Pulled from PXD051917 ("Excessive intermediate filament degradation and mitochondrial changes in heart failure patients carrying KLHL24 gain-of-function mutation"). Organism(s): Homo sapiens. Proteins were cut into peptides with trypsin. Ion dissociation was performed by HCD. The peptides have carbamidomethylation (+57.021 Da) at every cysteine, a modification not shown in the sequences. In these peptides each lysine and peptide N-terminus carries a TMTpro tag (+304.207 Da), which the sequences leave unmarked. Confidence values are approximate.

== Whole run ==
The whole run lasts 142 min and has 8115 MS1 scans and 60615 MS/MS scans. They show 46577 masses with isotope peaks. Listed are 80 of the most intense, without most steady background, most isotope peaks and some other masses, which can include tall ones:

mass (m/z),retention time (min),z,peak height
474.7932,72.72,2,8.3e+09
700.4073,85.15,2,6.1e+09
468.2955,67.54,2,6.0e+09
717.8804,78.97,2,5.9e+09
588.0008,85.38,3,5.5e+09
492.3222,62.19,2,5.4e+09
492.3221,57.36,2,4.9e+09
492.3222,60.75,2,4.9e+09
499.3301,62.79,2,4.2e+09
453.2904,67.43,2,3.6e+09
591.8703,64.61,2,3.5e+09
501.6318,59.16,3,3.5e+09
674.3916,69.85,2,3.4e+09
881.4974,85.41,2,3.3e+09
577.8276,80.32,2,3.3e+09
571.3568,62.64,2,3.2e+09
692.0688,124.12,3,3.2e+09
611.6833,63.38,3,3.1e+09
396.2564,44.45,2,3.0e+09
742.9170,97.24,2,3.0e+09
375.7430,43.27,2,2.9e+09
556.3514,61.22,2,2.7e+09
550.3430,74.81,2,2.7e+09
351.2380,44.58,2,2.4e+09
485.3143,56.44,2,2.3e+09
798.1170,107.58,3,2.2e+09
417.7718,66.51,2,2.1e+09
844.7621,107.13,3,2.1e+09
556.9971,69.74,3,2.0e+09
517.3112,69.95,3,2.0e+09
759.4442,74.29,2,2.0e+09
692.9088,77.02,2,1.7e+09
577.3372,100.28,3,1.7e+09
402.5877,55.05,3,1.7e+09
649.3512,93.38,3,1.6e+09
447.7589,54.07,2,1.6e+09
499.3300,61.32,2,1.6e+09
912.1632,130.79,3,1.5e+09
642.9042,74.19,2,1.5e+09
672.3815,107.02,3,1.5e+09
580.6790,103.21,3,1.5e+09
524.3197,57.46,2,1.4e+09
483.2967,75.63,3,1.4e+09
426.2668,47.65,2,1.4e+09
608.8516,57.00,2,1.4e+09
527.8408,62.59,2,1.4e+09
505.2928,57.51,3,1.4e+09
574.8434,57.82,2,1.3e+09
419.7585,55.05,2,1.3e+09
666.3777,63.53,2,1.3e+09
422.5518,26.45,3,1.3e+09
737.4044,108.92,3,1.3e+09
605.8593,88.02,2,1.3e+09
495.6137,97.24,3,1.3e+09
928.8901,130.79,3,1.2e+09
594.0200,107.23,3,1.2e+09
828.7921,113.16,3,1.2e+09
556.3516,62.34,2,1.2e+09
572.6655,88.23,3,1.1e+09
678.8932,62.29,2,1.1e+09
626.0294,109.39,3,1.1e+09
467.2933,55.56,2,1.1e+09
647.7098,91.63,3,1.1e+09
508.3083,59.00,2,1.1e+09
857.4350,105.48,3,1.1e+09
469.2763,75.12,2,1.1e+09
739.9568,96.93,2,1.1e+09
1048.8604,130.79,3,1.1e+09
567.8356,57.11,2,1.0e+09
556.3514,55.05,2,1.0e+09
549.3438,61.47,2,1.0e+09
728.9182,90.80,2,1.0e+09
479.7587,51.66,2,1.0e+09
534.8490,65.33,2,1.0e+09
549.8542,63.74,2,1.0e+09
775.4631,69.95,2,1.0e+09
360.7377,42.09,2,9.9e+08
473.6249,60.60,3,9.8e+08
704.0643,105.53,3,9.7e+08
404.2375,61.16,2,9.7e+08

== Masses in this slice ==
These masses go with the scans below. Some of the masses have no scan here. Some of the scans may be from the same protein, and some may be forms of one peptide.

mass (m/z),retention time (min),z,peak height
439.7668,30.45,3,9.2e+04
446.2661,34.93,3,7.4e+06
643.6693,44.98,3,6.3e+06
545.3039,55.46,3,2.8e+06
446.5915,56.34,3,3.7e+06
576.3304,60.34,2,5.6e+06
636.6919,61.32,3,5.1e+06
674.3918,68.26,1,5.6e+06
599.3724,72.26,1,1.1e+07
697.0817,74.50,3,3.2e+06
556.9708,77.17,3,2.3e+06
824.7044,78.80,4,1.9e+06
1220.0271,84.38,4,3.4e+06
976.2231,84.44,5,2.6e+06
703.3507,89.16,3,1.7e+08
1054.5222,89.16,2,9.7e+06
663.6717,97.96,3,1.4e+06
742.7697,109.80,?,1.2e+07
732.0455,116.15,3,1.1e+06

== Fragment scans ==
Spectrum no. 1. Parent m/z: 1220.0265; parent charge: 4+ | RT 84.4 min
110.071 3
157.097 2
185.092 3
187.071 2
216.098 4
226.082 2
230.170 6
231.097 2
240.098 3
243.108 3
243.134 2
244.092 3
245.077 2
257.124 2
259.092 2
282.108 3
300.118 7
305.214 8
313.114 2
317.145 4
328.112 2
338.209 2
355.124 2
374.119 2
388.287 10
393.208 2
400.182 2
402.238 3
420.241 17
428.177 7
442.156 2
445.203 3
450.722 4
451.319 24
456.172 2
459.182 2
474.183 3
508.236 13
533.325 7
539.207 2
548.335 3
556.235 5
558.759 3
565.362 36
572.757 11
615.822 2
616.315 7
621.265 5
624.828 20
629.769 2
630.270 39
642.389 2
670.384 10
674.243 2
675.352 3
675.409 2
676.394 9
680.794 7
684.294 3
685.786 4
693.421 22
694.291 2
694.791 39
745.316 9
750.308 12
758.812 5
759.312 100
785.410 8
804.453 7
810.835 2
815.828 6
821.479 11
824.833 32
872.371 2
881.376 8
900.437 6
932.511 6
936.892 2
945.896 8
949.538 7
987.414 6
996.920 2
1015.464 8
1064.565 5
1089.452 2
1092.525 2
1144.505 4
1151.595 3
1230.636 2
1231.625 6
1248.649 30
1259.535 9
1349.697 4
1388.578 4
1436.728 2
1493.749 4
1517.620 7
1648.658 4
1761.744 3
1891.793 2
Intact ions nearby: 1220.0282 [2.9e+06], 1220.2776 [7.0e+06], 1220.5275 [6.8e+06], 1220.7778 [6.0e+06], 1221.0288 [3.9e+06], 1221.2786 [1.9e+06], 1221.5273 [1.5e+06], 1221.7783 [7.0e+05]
Identified fragments: y1 +K at 451.319, y2 +N at 565.362, y3 +Q at 693.421, y4 +Q at 821.479, y5 +Q at 949.538, y6 +D at 1064.565, y7 +S at 1151.595, y8 +P at 1248.649, y8 2+ at 624.828, y9 +T at 1349.697, y9 2+ at 675.352, y10 +S at 1436.728, y11 +G at 1493.749, b1 +D at 420.241, b2 +L at 533.325, b3 +H at 670.384, b4 +D at 785.410, b4 2+ at 393.208, b5 +D at 900.437, b5 2+ at 450.722, b6 +D at 1015.464, b6 2+ at 508.236, b7 +E at 1144.505, b7 2+ at 572.757, b8 +D at 1259.535, b8 2+ at 630.270, b9 +E at 1388.578, b9 2+ at 694.791, b10 +E at 1517.620, b10 2+ at 759.312, b11 +M at 1648.658, b11 2+ at 824.833, b12 +L at 1761.744, b12 2+ at 881.376, b13 2+ +E at 945.896, b16 2+ +TAD at 1089.452, y2-NH3 at 548.335, y3-H2O at 675.409, y3-NH3 at 676.394, y4-NH3 at 804.453, y5-NH3 at 932.511, y8-H2O at 1230.636, y8-NH3 at 1231.625, y8-H2O 2+ at 615.822, y8-NH3 2+ at 616.315, b8-H2O 2+ at 621.265, b9-H2O 2+ at 685.786, b10-H2O 2+ at 750.308, b11-H2O 2+ at 815.828, b12-H2O 2+ at 872.371, b13-H2O 2+ at 936.892, b14-H2O 2+ at 987.414, a3 at 642.389, int. PS-CO at 157.097, int. PS at 185.092, int. AD at 187.071, int. NT at 216.098, int. ET at 231.097, int. NQ at 243.108, int. LE at 243.134, int. DQ at 244.092, int. DE at 245.077, int. QQ at 257.124, int. EE at 259.092, int. PSD-H2O at 282.108, int. PSD at 300.118, int. EDE at 374.119, int. PSDQ at 428.177, int. ESNQ at 459.182, int. NTEE at 474.183, int. PSDQQ at 556.235, int. PSDQQQ at 684.294, immonium H at 110.071, intact tag at 305.214
Candidate sequences:
1. DLHDDDEDEEMLETADGESMNTEESNQGSTPSDQQQNK (confidence 99%)

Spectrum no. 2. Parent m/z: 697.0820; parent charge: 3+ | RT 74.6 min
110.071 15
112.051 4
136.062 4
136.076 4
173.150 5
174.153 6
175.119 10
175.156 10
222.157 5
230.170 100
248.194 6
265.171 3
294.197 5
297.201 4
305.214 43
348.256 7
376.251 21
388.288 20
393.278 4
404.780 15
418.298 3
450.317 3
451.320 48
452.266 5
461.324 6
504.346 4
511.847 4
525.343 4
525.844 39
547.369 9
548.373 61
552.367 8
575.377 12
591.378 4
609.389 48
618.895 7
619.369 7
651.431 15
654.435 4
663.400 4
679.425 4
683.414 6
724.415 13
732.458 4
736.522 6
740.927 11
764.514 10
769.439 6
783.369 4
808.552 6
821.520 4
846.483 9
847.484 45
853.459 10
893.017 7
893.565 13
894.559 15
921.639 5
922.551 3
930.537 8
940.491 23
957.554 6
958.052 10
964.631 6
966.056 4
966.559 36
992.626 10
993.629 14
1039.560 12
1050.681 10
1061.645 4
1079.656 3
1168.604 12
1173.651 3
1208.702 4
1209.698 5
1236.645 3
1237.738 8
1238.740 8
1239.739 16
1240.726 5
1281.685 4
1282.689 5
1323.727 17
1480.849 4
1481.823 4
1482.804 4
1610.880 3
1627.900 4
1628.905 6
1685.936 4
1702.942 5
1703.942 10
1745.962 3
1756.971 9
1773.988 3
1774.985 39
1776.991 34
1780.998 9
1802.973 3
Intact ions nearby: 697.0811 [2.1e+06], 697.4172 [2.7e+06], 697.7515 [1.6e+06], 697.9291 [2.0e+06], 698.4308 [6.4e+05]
Identified fragments: y1 +K at 451.320, y2 +T at 552.367, y3 +G at 609.389, y4 +D at 724.415, y5 +E at 853.459, y6 +S at 940.491, y7 +V at 1039.560, y8 +E at 1168.604, y9 +I at 1281.685, b1 +A at 376.251, b2 +K at 808.552, b2 2+ at 404.780, b3 +I at 921.639, b3 2+ at 461.324, b4 +E at 1050.681, b4 2+ at 525.844, b5 2+ +V at 575.377, b6 2+ +S at 618.895, b7 2+ +E at 683.414, b8 +D at 1480.849, b8 2+ at 740.927, b9 2+ +G at 769.439, y3-H2O at 591.378, a1 at 348.256, intact tag at 305.214, y9 isotope at 1282.689
Candidate sequences:
1. AKIEVSEDGTK (confidence 99%)

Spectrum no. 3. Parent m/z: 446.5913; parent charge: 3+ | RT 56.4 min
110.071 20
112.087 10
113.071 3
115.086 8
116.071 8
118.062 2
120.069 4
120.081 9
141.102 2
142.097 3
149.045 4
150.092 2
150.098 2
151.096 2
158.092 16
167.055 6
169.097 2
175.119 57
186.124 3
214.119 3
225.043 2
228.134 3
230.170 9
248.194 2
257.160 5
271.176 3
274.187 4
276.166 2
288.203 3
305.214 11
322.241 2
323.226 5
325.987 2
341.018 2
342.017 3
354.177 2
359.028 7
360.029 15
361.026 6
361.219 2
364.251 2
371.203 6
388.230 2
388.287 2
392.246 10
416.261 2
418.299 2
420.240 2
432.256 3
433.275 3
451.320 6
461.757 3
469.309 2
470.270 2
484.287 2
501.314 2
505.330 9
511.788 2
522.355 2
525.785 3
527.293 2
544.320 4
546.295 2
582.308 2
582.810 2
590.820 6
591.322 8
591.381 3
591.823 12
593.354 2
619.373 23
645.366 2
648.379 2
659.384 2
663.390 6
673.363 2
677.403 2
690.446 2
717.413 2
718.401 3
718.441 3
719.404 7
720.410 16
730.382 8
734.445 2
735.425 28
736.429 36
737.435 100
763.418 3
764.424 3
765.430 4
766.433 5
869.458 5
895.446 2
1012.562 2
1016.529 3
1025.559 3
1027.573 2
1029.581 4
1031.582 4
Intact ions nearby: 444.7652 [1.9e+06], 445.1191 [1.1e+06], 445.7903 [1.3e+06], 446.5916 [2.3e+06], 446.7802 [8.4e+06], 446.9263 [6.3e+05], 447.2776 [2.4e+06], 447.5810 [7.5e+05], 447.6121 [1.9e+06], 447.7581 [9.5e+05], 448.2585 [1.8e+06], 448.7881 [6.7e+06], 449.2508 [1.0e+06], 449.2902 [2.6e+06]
Identified fragments: y1 +R at 175.119, y2 +L at 288.203, y3 +Q at 416.261, y4 +Q at 544.320, y5 +E at 673.363, y6 +G at 730.382, b5 2+ at 461.757, b6 2+ +Q at 525.785, y1-NH3 at 158.092, y2-NH3 at 271.176, y4-NH3 at 527.293, y7-NH3 at 869.458, b3-NH3 at 648.379, immonium R-NH3 at 112.087, immonium F at 120.081, intact tag at 305.214
Candidate sequences:
1. FRGEQQLR (confidence 99%)

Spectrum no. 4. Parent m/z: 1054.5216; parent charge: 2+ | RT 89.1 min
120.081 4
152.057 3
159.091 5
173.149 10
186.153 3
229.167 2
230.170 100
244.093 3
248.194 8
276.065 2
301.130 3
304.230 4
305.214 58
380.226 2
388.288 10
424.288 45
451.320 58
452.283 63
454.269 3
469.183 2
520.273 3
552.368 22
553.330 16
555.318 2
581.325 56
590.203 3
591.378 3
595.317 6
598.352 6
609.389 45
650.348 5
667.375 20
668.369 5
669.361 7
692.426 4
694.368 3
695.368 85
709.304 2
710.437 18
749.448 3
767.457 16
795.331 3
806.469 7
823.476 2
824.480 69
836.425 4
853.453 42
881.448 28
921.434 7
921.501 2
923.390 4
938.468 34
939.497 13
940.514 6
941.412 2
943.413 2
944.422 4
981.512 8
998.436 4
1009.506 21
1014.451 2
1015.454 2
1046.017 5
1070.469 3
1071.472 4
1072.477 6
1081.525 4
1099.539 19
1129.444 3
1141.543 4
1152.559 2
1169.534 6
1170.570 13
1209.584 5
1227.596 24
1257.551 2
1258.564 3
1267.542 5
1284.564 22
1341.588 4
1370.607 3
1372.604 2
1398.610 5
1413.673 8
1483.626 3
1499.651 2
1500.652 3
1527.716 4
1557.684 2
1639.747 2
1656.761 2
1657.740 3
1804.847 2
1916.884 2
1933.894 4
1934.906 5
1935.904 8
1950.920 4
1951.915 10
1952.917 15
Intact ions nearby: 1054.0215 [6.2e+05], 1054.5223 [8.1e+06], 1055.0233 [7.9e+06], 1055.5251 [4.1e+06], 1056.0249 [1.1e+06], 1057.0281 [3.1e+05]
Identified fragments: y1 +K at 451.320, y2 +T at 552.368, y3 +G at 609.389, y4 +T at 710.437, y5 +G at 767.457, y6 +G at 824.480, y8 +CD at 1099.539, y9 +A at 1170.570, y10 +G at 1227.596, y11 +W at 1413.673, y12 +N at 1527.716, y13 +E at 1656.761, b1 +F at 452.283, b2 +E at 581.325, b3 +N at 695.368, b4 +W at 881.448, b5 +G at 938.468, b6 +A at 1009.506, b7 +C at 1169.534, b8 +D at 1284.564, b9 +G at 1341.588, b10 +G at 1398.610, b11 +T at 1499.651, y3-H2O at 591.378, y4-H2O at 692.426, y5-H2O at 749.448, y6-H2O at 806.469, y7-H2O at 921.501, y8-H2O at 1081.525, y9-H2O at 1152.559, y10-H2O at 1209.584, y13-NH3 at 1639.747, b5-NH3 at 921.434, b8-NH3 at 1267.542, a1 at 424.288, a2 at 553.330, a3 at 667.375, a4 at 853.453, a6 at 981.512, a7 at 1141.543, a10 at 1370.607, parent-NH3 2+ at 1046.017, int. EN at 244.093, int. CD at 276.065, int. NW at 301.130, immonium F at 120.081, immonium W at 159.091, intact tag at 305.214, b11 isotope at 1500.652
Candidate sequences:
1. FENWGACDGGTGTK (confidence 99%)

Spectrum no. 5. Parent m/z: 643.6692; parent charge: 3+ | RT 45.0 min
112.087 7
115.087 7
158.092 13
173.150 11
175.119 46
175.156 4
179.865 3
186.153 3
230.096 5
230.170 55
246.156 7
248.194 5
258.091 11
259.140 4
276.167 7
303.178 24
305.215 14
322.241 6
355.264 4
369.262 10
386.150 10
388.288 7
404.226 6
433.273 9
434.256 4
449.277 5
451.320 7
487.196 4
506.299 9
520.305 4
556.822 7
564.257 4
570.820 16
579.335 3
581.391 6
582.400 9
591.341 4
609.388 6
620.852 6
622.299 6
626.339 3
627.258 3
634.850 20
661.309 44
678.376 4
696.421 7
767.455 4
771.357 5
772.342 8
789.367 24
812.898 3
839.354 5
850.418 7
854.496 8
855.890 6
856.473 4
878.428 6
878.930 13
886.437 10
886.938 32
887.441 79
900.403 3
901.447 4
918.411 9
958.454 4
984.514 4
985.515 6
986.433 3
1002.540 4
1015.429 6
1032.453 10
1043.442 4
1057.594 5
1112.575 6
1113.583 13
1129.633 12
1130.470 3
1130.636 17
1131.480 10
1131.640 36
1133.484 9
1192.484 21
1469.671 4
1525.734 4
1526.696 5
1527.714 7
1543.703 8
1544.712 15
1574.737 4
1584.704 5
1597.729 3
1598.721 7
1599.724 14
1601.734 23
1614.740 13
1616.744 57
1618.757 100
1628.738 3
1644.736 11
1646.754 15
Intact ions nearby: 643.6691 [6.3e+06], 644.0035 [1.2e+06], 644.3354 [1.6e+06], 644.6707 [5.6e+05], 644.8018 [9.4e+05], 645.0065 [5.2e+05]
Identified fragments: y1 +R at 175.119, y2 +T at 276.167, y3 +Q at 404.226, y4 +C at 564.257, y5 +P at 661.309, y6 +Q at 789.367, y7 +E at 918.411, y8 +N at 1032.453, y9 +C at 1192.484, b1 2+ +K at 369.262, b2 2+ +C at 449.277, b3 2+ +N at 506.299, b4 2+ +E at 570.820, b5 2+ +Q at 634.850, y1-NH3 at 158.092, y2-NH3 at 259.140, y6-H2O at 771.357, y6-NH3 at 772.342, y7-H2O at 900.403, y8-NH3 at 1015.429, b5-NH3 2+ at 626.339, int. QPC at 386.150, int. PCQT at 487.196, immonium R-NH3 at 112.087, intact tag at 305.215
Candidate sequences:
1. KCNEQPCQTR (confidence 99%)
Probable second peptide in the scan: QSASGTK [z=2] - y1 at 451.320, b2 at 520.305, b3 at 591.341, y3 at 609.388, b4 at 678.376, y4 at 696.421, y5 at 767.455, y6 at 854.496

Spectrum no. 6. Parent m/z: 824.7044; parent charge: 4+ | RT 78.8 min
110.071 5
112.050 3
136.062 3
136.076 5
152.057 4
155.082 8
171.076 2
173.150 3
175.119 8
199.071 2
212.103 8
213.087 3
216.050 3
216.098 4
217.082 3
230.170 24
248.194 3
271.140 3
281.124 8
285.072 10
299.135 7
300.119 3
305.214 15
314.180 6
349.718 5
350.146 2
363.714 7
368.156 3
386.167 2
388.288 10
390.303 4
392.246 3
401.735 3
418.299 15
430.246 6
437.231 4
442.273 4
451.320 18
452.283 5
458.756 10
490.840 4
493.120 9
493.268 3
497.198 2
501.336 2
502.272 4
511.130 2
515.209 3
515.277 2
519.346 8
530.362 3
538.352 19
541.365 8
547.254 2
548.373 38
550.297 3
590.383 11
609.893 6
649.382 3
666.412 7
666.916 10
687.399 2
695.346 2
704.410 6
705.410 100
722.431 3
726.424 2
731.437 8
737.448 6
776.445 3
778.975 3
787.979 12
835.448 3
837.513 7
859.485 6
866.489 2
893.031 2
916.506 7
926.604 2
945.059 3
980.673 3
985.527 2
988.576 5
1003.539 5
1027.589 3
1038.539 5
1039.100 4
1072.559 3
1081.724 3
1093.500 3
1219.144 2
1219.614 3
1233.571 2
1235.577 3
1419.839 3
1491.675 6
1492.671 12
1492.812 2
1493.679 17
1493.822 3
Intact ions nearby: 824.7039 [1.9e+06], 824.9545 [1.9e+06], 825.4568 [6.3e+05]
Identified fragments: y1 +K at 451.320, y2 +P at 548.373, y3 +K at 980.673, y3 2+ at 490.840, y4 +T at 1081.724, y4 2+ at 541.365, y5 2+ +H at 609.893, y6 2+ +N at 666.916, y7 2+ +E at 731.437, y8 2+ +L at 787.979, y9 2+ +V at 837.513, y11 2+ +SQ at 945.059, y12 2+ +S at 988.576, y13 2+ +T at 1039.100, b1 +L at 418.299, b2 +T at 519.346, b3 +A at 590.383, b4 +D at 705.410, b6 +PG at 859.485, b7 +G at 916.506, b8 +S at 1003.539, b10 +SE at 1219.614, y2-H2O at 530.362, y7-H2O 2+ at 722.431, y8-H2O 2+ at 778.975, y10-NH3 2+ at 893.031, b2-H2O at 501.336, b4-H2O at 687.399, b8-H2O at 985.527, b9-H2O at 1072.559, a1 at 390.303, int. PG at 155.082, int. SE-H2O at 199.071, int. PGG at 212.103, int. DP at 213.087, int. SQ at 216.098, int. SE at 217.082, int. PGGS at 299.135, int. PGGSS at 386.167, int. PGGSSE at 515.209, immonium H at 110.071, intact tag at 305.214
Candidate sequences:
1. LTADPGGSSETSSQVLENHTKPK (confidence 99%)

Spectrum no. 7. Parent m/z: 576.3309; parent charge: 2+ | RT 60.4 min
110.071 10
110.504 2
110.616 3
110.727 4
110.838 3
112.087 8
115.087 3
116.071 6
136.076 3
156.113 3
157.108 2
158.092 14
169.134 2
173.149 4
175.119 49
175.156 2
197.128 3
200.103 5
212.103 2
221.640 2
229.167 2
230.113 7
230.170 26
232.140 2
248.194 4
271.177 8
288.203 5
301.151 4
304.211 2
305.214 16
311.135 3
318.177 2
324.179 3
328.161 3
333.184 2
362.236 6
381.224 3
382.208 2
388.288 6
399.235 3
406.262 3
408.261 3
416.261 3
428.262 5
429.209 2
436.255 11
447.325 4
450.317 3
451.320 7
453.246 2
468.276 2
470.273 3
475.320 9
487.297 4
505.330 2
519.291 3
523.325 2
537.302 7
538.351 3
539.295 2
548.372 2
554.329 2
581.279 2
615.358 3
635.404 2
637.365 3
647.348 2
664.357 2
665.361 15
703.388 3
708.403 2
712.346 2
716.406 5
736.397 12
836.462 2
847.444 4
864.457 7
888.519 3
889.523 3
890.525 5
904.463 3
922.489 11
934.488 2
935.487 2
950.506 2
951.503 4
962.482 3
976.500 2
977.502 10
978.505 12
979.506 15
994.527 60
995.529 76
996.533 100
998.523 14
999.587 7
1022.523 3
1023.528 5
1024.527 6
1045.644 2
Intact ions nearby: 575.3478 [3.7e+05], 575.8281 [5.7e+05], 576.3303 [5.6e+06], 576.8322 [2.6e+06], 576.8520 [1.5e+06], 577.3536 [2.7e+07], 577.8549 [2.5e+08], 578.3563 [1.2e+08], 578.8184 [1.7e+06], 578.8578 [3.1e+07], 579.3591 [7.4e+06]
Identified fragments: y1 +R at 175.119, y2 +L at 288.203, y3 +Q at 416.261, y4 +A at 487.297, y5 +Q at 615.358, y6 +T at 716.406, b1 +M at 436.255, b2 +T at 537.302, b3 +Q at 665.361, b4 +A at 736.397, b5 +Q at 864.457, y1-H2O at 157.108, y1-NH3 at 158.092, y2-NH3 at 271.177, y3-NH3 at 399.235, y4-NH3 at 470.273, b2-H2O at 519.291, b3-H2O at 647.348, a1 at 408.261, a3 at 637.365, a4 at 708.403, a5 at 836.462, int. TQA at 301.151, int. QAQ at 328.161, int. TQAQ at 429.209, immonium R-NH3 at 112.087, intact tag at 305.214
Candidate sequences:
1. MTQAQLR (confidence 99%)

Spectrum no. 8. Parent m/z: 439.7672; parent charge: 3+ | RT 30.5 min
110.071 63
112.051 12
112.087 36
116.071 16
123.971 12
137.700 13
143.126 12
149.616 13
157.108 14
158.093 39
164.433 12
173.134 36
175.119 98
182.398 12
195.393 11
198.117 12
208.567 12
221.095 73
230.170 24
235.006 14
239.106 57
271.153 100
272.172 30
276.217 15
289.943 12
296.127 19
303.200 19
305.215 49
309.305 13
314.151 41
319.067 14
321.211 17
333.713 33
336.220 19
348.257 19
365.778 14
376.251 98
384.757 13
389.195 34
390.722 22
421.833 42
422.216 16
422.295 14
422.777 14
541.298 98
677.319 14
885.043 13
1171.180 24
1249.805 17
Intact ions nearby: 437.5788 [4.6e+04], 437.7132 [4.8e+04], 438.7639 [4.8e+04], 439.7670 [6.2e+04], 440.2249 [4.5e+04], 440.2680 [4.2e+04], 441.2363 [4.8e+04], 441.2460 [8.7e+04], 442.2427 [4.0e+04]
Identified fragments: nothing assigned
Candidate sequences: no peptide assigned

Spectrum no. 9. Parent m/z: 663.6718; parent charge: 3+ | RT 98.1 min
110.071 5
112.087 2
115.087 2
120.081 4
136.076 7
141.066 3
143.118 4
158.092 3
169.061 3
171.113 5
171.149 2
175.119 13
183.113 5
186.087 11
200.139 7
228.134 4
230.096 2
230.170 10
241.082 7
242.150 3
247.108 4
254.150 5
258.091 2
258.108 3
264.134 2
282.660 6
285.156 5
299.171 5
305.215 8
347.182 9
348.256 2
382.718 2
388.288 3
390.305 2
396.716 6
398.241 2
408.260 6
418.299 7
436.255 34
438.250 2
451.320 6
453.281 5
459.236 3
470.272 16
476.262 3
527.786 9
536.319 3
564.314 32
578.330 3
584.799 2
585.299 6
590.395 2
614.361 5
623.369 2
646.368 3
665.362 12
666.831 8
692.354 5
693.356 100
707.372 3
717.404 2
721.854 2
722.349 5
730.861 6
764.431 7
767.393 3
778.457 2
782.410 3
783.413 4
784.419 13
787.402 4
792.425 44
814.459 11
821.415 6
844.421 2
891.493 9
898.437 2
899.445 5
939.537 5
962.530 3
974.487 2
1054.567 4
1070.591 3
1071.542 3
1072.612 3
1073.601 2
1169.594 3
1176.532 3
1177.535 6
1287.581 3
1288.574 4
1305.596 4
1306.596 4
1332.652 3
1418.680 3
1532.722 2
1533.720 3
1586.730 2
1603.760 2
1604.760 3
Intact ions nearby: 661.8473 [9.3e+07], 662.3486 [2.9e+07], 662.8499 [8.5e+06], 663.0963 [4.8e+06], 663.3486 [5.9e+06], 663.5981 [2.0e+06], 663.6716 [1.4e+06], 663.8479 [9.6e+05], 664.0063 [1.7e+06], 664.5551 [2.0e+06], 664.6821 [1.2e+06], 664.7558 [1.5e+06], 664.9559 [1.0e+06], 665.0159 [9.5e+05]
Identified fragments: y1 +R at 175.119, y4 +PGF at 476.262, y6 +GL at 646.368, y7 +A at 717.404, y8 +P at 814.459, y9 +C at 974.487, y10 +P at 1071.542, y11 2+ +P at 584.799, b1 +I at 418.299, b2 +C at 578.330, b3 +E at 707.372, b4 +N at 821.415, y1-NH3 at 158.092, y4-NH3 at 459.236, a1 at 390.305, immonium R-NH3 at 112.087, immonium F at 120.081, intact tag at 305.215
Candidate sequences:
1. ICENPPCPAGLPGFR (confidence 90%)
Probable second peptide in the scan: MQEVVANLQYDDGSGMKR [z=4] - b2 at 564.314, b3 at 693.356, b4 at 792.425, b5 at 891.493, y6 at 939.537, b6 at 962.530, y7 at 1054.567, y8 at 1169.594, y9 at 1332.652

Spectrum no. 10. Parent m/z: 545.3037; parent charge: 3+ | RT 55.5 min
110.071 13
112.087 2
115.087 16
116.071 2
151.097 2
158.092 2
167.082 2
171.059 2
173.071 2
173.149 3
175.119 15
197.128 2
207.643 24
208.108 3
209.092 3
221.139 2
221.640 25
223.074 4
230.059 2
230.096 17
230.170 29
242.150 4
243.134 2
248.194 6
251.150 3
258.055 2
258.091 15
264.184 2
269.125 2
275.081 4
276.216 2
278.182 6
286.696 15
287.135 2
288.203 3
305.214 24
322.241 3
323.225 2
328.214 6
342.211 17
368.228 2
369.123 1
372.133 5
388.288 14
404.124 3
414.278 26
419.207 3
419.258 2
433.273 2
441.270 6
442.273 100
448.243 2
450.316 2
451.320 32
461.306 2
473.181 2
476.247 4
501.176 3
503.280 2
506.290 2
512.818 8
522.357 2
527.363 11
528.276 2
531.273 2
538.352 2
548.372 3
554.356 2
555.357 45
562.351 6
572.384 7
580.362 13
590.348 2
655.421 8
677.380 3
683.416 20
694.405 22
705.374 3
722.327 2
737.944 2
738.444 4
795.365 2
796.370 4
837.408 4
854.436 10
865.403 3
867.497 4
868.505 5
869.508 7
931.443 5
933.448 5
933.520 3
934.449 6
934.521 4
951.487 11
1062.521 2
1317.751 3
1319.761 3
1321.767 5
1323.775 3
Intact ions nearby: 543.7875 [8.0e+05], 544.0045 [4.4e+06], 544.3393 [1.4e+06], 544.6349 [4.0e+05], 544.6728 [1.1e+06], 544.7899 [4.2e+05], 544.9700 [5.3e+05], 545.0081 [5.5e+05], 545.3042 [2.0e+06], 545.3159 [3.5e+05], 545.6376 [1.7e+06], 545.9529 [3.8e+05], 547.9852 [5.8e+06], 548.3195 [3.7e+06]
Identified fragments: y1 +K at 451.320, y2 +E at 580.362, y3 +N at 694.405, y4 +C at 854.436, y5 +P at 951.487, y5 2+ at 476.247, b1 +H at 442.273, b1 2+ at 221.640, b2 +L at 555.357, b2 2+ at 278.182, b3 +Q at 683.416, b3 2+ at 342.211, y2-H2O at 562.351, y3-NH3 at 677.380, y4-NH3 at 837.408, y4-NH3 2+ at 419.207, y6-NH3 at 1062.521, y6-H2O 2+ at 531.273, a1 at 414.278, a2 at 527.363, a3 at 655.421, int. PC-CO at 230.096, int. LQ at 242.150, int. PC at 258.091, int. CN at 275.081, int. PCN at 372.133, int. CNE at 404.124, int. PCNE at 501.176, immonium H at 110.071, intact tag at 305.214
Candidate sequences:
1. HLQPCNEK (confidence 99%)

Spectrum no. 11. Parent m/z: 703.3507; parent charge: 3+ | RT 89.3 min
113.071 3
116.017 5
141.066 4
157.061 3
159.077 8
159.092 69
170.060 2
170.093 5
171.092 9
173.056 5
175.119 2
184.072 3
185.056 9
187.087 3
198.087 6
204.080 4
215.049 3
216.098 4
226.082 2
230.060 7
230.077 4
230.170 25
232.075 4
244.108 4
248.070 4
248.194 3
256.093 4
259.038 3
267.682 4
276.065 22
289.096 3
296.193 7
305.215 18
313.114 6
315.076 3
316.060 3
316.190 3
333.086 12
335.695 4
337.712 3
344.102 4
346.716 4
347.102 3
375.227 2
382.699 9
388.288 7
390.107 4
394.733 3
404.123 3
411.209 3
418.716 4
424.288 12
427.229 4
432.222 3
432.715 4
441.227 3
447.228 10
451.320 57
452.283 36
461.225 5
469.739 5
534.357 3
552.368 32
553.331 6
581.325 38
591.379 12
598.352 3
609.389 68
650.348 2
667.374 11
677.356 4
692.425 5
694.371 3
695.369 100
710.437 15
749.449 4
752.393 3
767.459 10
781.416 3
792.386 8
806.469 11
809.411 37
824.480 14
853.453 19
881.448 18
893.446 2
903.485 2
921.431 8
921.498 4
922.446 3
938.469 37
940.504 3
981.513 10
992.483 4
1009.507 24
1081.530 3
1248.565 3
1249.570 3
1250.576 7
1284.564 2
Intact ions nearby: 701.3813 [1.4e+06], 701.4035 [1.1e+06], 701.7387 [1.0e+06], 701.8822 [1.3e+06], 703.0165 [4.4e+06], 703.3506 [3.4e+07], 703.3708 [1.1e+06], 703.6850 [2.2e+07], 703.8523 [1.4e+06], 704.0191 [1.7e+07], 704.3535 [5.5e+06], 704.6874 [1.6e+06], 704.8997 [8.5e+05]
The same neutral mass as scan 4, at another charge and at about the same time. Shared peaks include that scan's b6, b8, y1, y2, y3, y4, y5 and y6.
Identified fragments: y1 +K at 451.320, y2 +T at 552.368, y3 +G at 609.389, y4 +T at 710.437, y5 +G at 767.459, y6 +G at 824.480, b1 +F at 452.283, b2 +E at 581.325, b3 +N at 695.369, b4 +W at 881.448, b5 +G at 938.469, b6 +A at 1009.507, b8 +CD at 1284.564, y2-H2O at 534.357, y2-H2O 2+ at 267.682, y3-H2O at 591.379, y3-H2O 2+ at 296.193, y4-H2O at 692.425, y4-H2O 2+ at 346.716, y5-H2O at 749.449, y5-H2O 2+ at 375.227, y6-H2O at 806.469, y7-H2O at 921.498, y8-H2O at 1081.530, b3-H2O at 677.356, b6-NH3 at 992.483, a1 at 424.288, a2 at 553.331, a3 at 667.374, a4 at 853.453, a6 at 981.513, int. GT-H2O at 141.066, int. GT at 159.077, int. DG at 173.056, int. GGT-H2O at 198.087, int. AC-CO at 204.080, int. GGT at 216.098, int. DGG at 230.077, int. AC at 232.075, int. WG at 244.108, int. CD-CO at 248.070, int. CD at 276.065, int. GAC at 289.096, int. CDG at 333.086, int. ACD at 347.102, int. CDGG at 390.107, int. GACD at 404.123, immonium W at 159.092, intact tag at 305.215
Candidate sequences:
1. FENWGACDGGTGTK (confidence 99%)

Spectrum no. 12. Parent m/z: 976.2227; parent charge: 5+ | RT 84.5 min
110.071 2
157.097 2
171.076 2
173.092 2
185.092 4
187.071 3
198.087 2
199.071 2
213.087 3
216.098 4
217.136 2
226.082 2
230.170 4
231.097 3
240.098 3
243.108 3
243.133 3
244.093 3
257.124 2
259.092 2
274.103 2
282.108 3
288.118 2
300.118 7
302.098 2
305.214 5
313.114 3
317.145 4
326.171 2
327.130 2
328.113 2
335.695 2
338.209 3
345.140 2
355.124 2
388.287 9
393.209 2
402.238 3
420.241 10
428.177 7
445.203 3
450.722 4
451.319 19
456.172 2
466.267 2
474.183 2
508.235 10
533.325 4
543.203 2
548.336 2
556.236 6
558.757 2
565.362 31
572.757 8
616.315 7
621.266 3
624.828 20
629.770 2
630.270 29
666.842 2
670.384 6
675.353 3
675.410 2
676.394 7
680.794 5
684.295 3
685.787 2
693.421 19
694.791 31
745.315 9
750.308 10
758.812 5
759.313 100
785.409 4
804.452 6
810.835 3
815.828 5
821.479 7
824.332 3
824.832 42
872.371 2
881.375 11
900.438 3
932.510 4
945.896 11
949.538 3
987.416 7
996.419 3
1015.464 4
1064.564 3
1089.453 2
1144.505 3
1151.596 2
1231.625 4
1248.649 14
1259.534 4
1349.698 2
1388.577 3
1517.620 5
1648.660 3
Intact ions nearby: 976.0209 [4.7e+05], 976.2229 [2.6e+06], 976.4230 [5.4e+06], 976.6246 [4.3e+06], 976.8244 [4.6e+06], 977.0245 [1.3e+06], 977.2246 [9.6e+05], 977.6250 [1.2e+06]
The same neutral mass as scan 1, at another charge and at about the same time. Shared peaks include that scan's y4, y5, y6, y7, y8, y8 2+, y9 and y9 2+.
Identified fragments: y1 +K at 451.319, y2 +N at 565.362, y3 +Q at 693.421, y4 +Q at 821.479, y5 +Q at 949.538, y6 +D at 1064.564, y7 +S at 1151.596, y8 +P at 1248.649, y8 2+ at 624.828, y9 +T at 1349.698, y9 2+ at 675.353, b1 +D at 420.241, b2 +L at 533.325, b3 +H at 670.384, b3 2+ at 335.695, b4 +D at 785.409, b4 2+ at 393.209, b5 +D at 900.438, b5 2+ at 450.722, b6 +D at 1015.464, b6 2+ at 508.235, b7 +E at 1144.505, b7 2+ at 572.757, b8 +D at 1259.534, b8 2+ at 630.270, b9 +E at 1388.577, b9 2+ at 694.791, b10 +E at 1517.620, b10 2+ at 759.313, b11 +M at 1648.660, b11 2+ at 824.832, b12 2+ +L at 881.375, b13 2+ +E at 945.896, b14 2+ +T at 996.419, b16 2+ +AD at 1089.453, y2-NH3 at 548.336, y3-H2O at 675.410, y3-NH3 at 676.394, y4-NH3 at 804.452, y5-NH3 at 932.510, y8-NH3 at 1231.625, y8-NH3 2+ at 616.315, y9-NH3 2+ at 666.842, b8-H2O 2+ at 621.266, b9-H2O 2+ at 685.787, b10-H2O 2+ at 750.308, b11-H2O 2+ at 815.828, b12-H2O 2+ at 872.371, b14-H2O 2+ at 987.416, int. PS-CO at 157.097, int. TA at 173.092, int. PS at 185.092, int. AD at 187.071, int. NT-H2O at 198.087, int. ET-H2O at 213.087, int. NT at 216.098, int. ET at 231.097, int. NQ at 243.108, int. LE at 243.133, int. DQ at 244.093, int. QQ at 257.124, int. EE at 259.092, int. GES at 274.103, int. PSD-H2O at 282.108, int. TAD at 288.118, int. PSD at 300.118, int. DGE at 302.098, int. NTE-H2O at 327.130, int. NTE at 345.140, int. PSDQ at 428.177, int. NTEE at 474.183, int. PSDQQ at 556.236, int. PSDQQQ at 684.295, immonium H at 110.071, intact tag at 305.214
Candidate sequences:
1. DLHDDDEDEEMLETADGESMNTEESNQGSTPSDQQQNK (confidence 99%)

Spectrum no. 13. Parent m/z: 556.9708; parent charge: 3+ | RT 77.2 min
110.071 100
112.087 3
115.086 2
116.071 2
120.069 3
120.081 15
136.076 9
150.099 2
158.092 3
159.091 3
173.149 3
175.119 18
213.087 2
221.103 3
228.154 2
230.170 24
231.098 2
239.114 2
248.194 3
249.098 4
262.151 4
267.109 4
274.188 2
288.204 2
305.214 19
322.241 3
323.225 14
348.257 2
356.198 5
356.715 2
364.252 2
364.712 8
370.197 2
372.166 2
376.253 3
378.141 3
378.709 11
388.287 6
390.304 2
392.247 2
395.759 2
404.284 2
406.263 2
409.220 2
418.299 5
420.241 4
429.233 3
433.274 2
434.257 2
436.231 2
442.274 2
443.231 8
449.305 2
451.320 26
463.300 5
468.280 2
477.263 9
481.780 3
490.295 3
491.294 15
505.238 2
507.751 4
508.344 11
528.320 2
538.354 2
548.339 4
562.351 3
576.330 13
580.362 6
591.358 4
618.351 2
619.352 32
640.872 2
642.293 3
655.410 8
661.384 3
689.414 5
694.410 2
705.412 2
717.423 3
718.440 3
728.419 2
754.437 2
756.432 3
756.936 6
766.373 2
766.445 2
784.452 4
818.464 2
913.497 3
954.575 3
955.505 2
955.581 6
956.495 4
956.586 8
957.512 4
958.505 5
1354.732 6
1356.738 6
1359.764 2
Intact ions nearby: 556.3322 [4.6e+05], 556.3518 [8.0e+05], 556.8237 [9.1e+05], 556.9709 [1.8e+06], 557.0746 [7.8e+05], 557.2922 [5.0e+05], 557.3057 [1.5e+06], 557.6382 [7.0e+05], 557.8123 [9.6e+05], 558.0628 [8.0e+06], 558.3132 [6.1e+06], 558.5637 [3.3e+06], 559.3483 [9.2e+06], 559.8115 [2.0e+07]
Identified fragments: y1 +K at 451.320, y2 +G at 508.344, y3 +F at 655.410, y4 +E at 784.452, y5 +E at 913.497, b1 +W at 491.294, b2 +Q at 619.352, b3 2+ +H at 378.709, b4 2+ +E at 443.231, b5 2+ +E at 507.751, y4-H2O at 766.445, b3-NH3 2+ at 370.197, a1 at 463.300, a2 at 591.358, a3 at 728.419, int. HE-CO at 239.114, int. HE-H2O at 249.098, int. HE at 267.109, immonium H at 110.071, immonium F at 120.081, immonium W at 159.091, intact tag at 305.214
Candidate sequences:
1. WQHEEFGK (confidence 99%)

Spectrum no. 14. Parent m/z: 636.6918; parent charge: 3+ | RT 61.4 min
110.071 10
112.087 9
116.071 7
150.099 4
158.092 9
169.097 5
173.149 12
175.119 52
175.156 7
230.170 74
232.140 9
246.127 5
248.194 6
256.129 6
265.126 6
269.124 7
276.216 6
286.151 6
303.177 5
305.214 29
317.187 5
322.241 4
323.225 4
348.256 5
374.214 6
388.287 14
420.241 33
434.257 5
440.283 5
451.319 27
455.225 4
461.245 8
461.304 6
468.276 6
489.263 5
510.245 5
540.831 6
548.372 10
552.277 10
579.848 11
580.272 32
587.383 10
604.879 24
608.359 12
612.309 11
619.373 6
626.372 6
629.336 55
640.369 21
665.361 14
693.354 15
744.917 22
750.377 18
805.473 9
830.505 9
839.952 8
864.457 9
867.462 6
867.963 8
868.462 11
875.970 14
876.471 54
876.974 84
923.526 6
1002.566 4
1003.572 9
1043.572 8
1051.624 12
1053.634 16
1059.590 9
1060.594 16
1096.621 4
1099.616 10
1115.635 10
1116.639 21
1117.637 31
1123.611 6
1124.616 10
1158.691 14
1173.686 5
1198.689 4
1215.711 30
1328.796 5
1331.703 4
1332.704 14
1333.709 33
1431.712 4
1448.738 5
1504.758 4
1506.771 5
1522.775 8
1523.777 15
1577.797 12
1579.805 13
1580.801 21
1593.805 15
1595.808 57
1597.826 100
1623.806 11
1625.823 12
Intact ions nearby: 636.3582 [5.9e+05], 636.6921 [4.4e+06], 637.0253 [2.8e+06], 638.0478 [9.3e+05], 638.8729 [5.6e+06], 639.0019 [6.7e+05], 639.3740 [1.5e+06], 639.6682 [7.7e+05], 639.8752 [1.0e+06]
Identified fragments: y1 +R at 175.119, y2 +Q at 303.177, y3 +A at 374.214, y4 +S at 461.245, y6 +PA at 629.336, y8 +PK at 1158.691, y8 2+ at 579.848, y9 +G at 1215.711, y9 2+ at 608.359, y10 +I at 1328.796, y11 2+ +C at 744.917, b1 +D at 420.241, b2 +C at 580.272, b3 +I at 693.354, b4 +G at 750.377, b6 2+ +PK at 640.369, y1-NH3 at 158.092, y2-NH3 at 286.151, y6-NH3 at 612.309, y9-NH3 at 1198.689, a2 at 552.277, a3 at 665.361, int. PAS at 256.129, int. PASAQ at 455.225, int. GPK at 587.383, immonium R-NH3 at 112.087, intact tag at 305.214
Candidate sequences:
1. DCIGPKPASAQR (confidence 99%)

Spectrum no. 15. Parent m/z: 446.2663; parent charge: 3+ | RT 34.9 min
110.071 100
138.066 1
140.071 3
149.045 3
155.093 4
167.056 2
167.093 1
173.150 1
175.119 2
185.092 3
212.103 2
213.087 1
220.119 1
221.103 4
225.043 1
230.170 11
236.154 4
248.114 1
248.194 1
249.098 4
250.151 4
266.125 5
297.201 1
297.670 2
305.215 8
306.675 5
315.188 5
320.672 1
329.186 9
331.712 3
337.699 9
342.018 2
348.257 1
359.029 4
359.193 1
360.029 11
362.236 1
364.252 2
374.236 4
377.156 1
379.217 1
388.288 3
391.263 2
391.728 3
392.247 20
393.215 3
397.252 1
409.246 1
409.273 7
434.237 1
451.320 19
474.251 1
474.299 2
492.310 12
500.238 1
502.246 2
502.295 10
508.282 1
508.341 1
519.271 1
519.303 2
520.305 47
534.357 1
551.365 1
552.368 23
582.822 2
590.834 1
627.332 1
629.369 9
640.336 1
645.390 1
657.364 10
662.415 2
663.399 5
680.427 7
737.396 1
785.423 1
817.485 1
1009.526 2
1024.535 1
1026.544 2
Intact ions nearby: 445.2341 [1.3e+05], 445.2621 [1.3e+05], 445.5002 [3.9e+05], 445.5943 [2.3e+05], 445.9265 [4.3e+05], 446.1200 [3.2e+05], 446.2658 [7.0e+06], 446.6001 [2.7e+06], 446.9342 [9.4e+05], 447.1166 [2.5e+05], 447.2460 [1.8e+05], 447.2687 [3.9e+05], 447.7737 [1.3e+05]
Identified fragments: y1 +K at 451.320, y2 +G at 508.341, y4 +TA at 680.427, b1 +G at 362.236, b2 2+ +H at 250.151, b4 +TG at 657.364, b4 2+ at 329.186, y4-H2O at 662.415, y4-NH3 at 663.399, y4-H2O 2+ at 331.712, a4 at 629.369, immonium H at 110.071, intact tag at 305.215
Candidate sequences:
1. GHTGTAGK (confidence 90%)

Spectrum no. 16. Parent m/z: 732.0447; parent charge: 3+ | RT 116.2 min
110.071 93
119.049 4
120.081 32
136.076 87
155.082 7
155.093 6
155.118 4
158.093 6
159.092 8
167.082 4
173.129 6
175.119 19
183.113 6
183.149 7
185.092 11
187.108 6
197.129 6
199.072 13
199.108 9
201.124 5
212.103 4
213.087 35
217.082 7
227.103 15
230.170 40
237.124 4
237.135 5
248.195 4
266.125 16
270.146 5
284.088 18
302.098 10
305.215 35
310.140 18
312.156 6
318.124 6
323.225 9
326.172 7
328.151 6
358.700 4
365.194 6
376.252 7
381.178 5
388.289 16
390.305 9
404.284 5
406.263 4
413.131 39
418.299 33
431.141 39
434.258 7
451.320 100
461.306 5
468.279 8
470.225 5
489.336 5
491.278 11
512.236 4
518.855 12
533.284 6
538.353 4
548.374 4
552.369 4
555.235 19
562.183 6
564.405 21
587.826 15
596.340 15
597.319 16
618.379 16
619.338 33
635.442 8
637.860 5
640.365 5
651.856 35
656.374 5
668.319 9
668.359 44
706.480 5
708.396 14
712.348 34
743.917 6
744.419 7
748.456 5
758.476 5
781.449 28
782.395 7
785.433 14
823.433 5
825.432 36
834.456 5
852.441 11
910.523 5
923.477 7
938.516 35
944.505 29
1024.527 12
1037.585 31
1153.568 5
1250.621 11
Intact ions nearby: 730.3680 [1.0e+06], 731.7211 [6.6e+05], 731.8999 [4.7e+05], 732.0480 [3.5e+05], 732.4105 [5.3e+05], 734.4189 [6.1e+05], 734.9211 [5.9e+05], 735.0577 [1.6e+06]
Identified fragments: y1 +R at 175.119, y4 +GYC at 555.235, y5 +L at 668.319, y7 +AI at 852.441, y8 +A at 923.477, y9 +T at 1024.527, y10 +E at 1153.568, y11 +P at 1250.621, b1 +Y at 468.279, b2 +E at 597.319, b3 +A at 668.359, b4 +I at 781.449, b5 +Y at 944.505, y1-NH3 at 158.093, y2-NH3 at 318.124, a3 at 640.365, int. PET-H2O at 310.140, int. PET at 328.151, int. PETAA at 470.225, immonium Y at 136.076, intact tag at 305.215
Candidate sequences:
1. YEAIYPETAAILGYCR (confidence 99%)

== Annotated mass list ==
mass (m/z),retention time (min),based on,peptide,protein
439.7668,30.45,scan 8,unassigned,-
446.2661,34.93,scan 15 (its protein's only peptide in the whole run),GHTGTAGK,ANGPT1 (rests on one peptide)
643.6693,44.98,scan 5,KCNEQPCQTR,ADAMTS19
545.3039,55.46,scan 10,HLQPCNEK,ADAMTS19
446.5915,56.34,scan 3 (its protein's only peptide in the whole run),FRGEQQLR,OGFOD2 (rests on one peptide)
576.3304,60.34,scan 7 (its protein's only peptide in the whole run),MTQAQLR,NRF1 (rests on one peptide)
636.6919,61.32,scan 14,DCIGPKPASAQR,ADAMTS19
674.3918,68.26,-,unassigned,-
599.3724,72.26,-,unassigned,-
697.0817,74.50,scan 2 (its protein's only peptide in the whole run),AKIEVSEDGTK,SERPINE2 (rests on one peptide)
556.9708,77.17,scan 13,WQHEEFGK,ADAMTS19
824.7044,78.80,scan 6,LTADPGGSSETSSQVLENHTKPK,XPC
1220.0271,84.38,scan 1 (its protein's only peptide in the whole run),DLHDDDEDEEMLETADGESMNTEESNQGSTPSDQQQNK,PPP1R2B (or a close relative) (rests on one peptide)
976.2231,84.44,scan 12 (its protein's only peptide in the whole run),DLHDDDEDEEMLETADGESMNTEESNQGSTPSDQQQNK,PPP1R2B (or a close relative) (rests on one peptide)
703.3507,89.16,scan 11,FENWGACDGGTGTK,MDK
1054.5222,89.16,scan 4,FENWGACDGGTGTK,MDK
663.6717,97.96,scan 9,ICENPPCPAGLPGFR,ADAMTS19
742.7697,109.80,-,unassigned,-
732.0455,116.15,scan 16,YEAIYPETAAILGYCR,XPC

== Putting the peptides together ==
- Scans 5, 9, 10, 13 and 14: 5 peptides of A disintegrin and metalloproteinase with thrombospondin motifs 19 (ADAMTS19, Q8TE59). These scans cover residues 409-416, 685-699, 976-985, 1025-1036 and 1145-1152 of its 1213 residues.
- Scans 6 and 16: 2 peptides of DNA repair protein complementing XP-C cells (XPC, Q01831). These scans cover residues 339-361 and 656-671 of its 940 residues.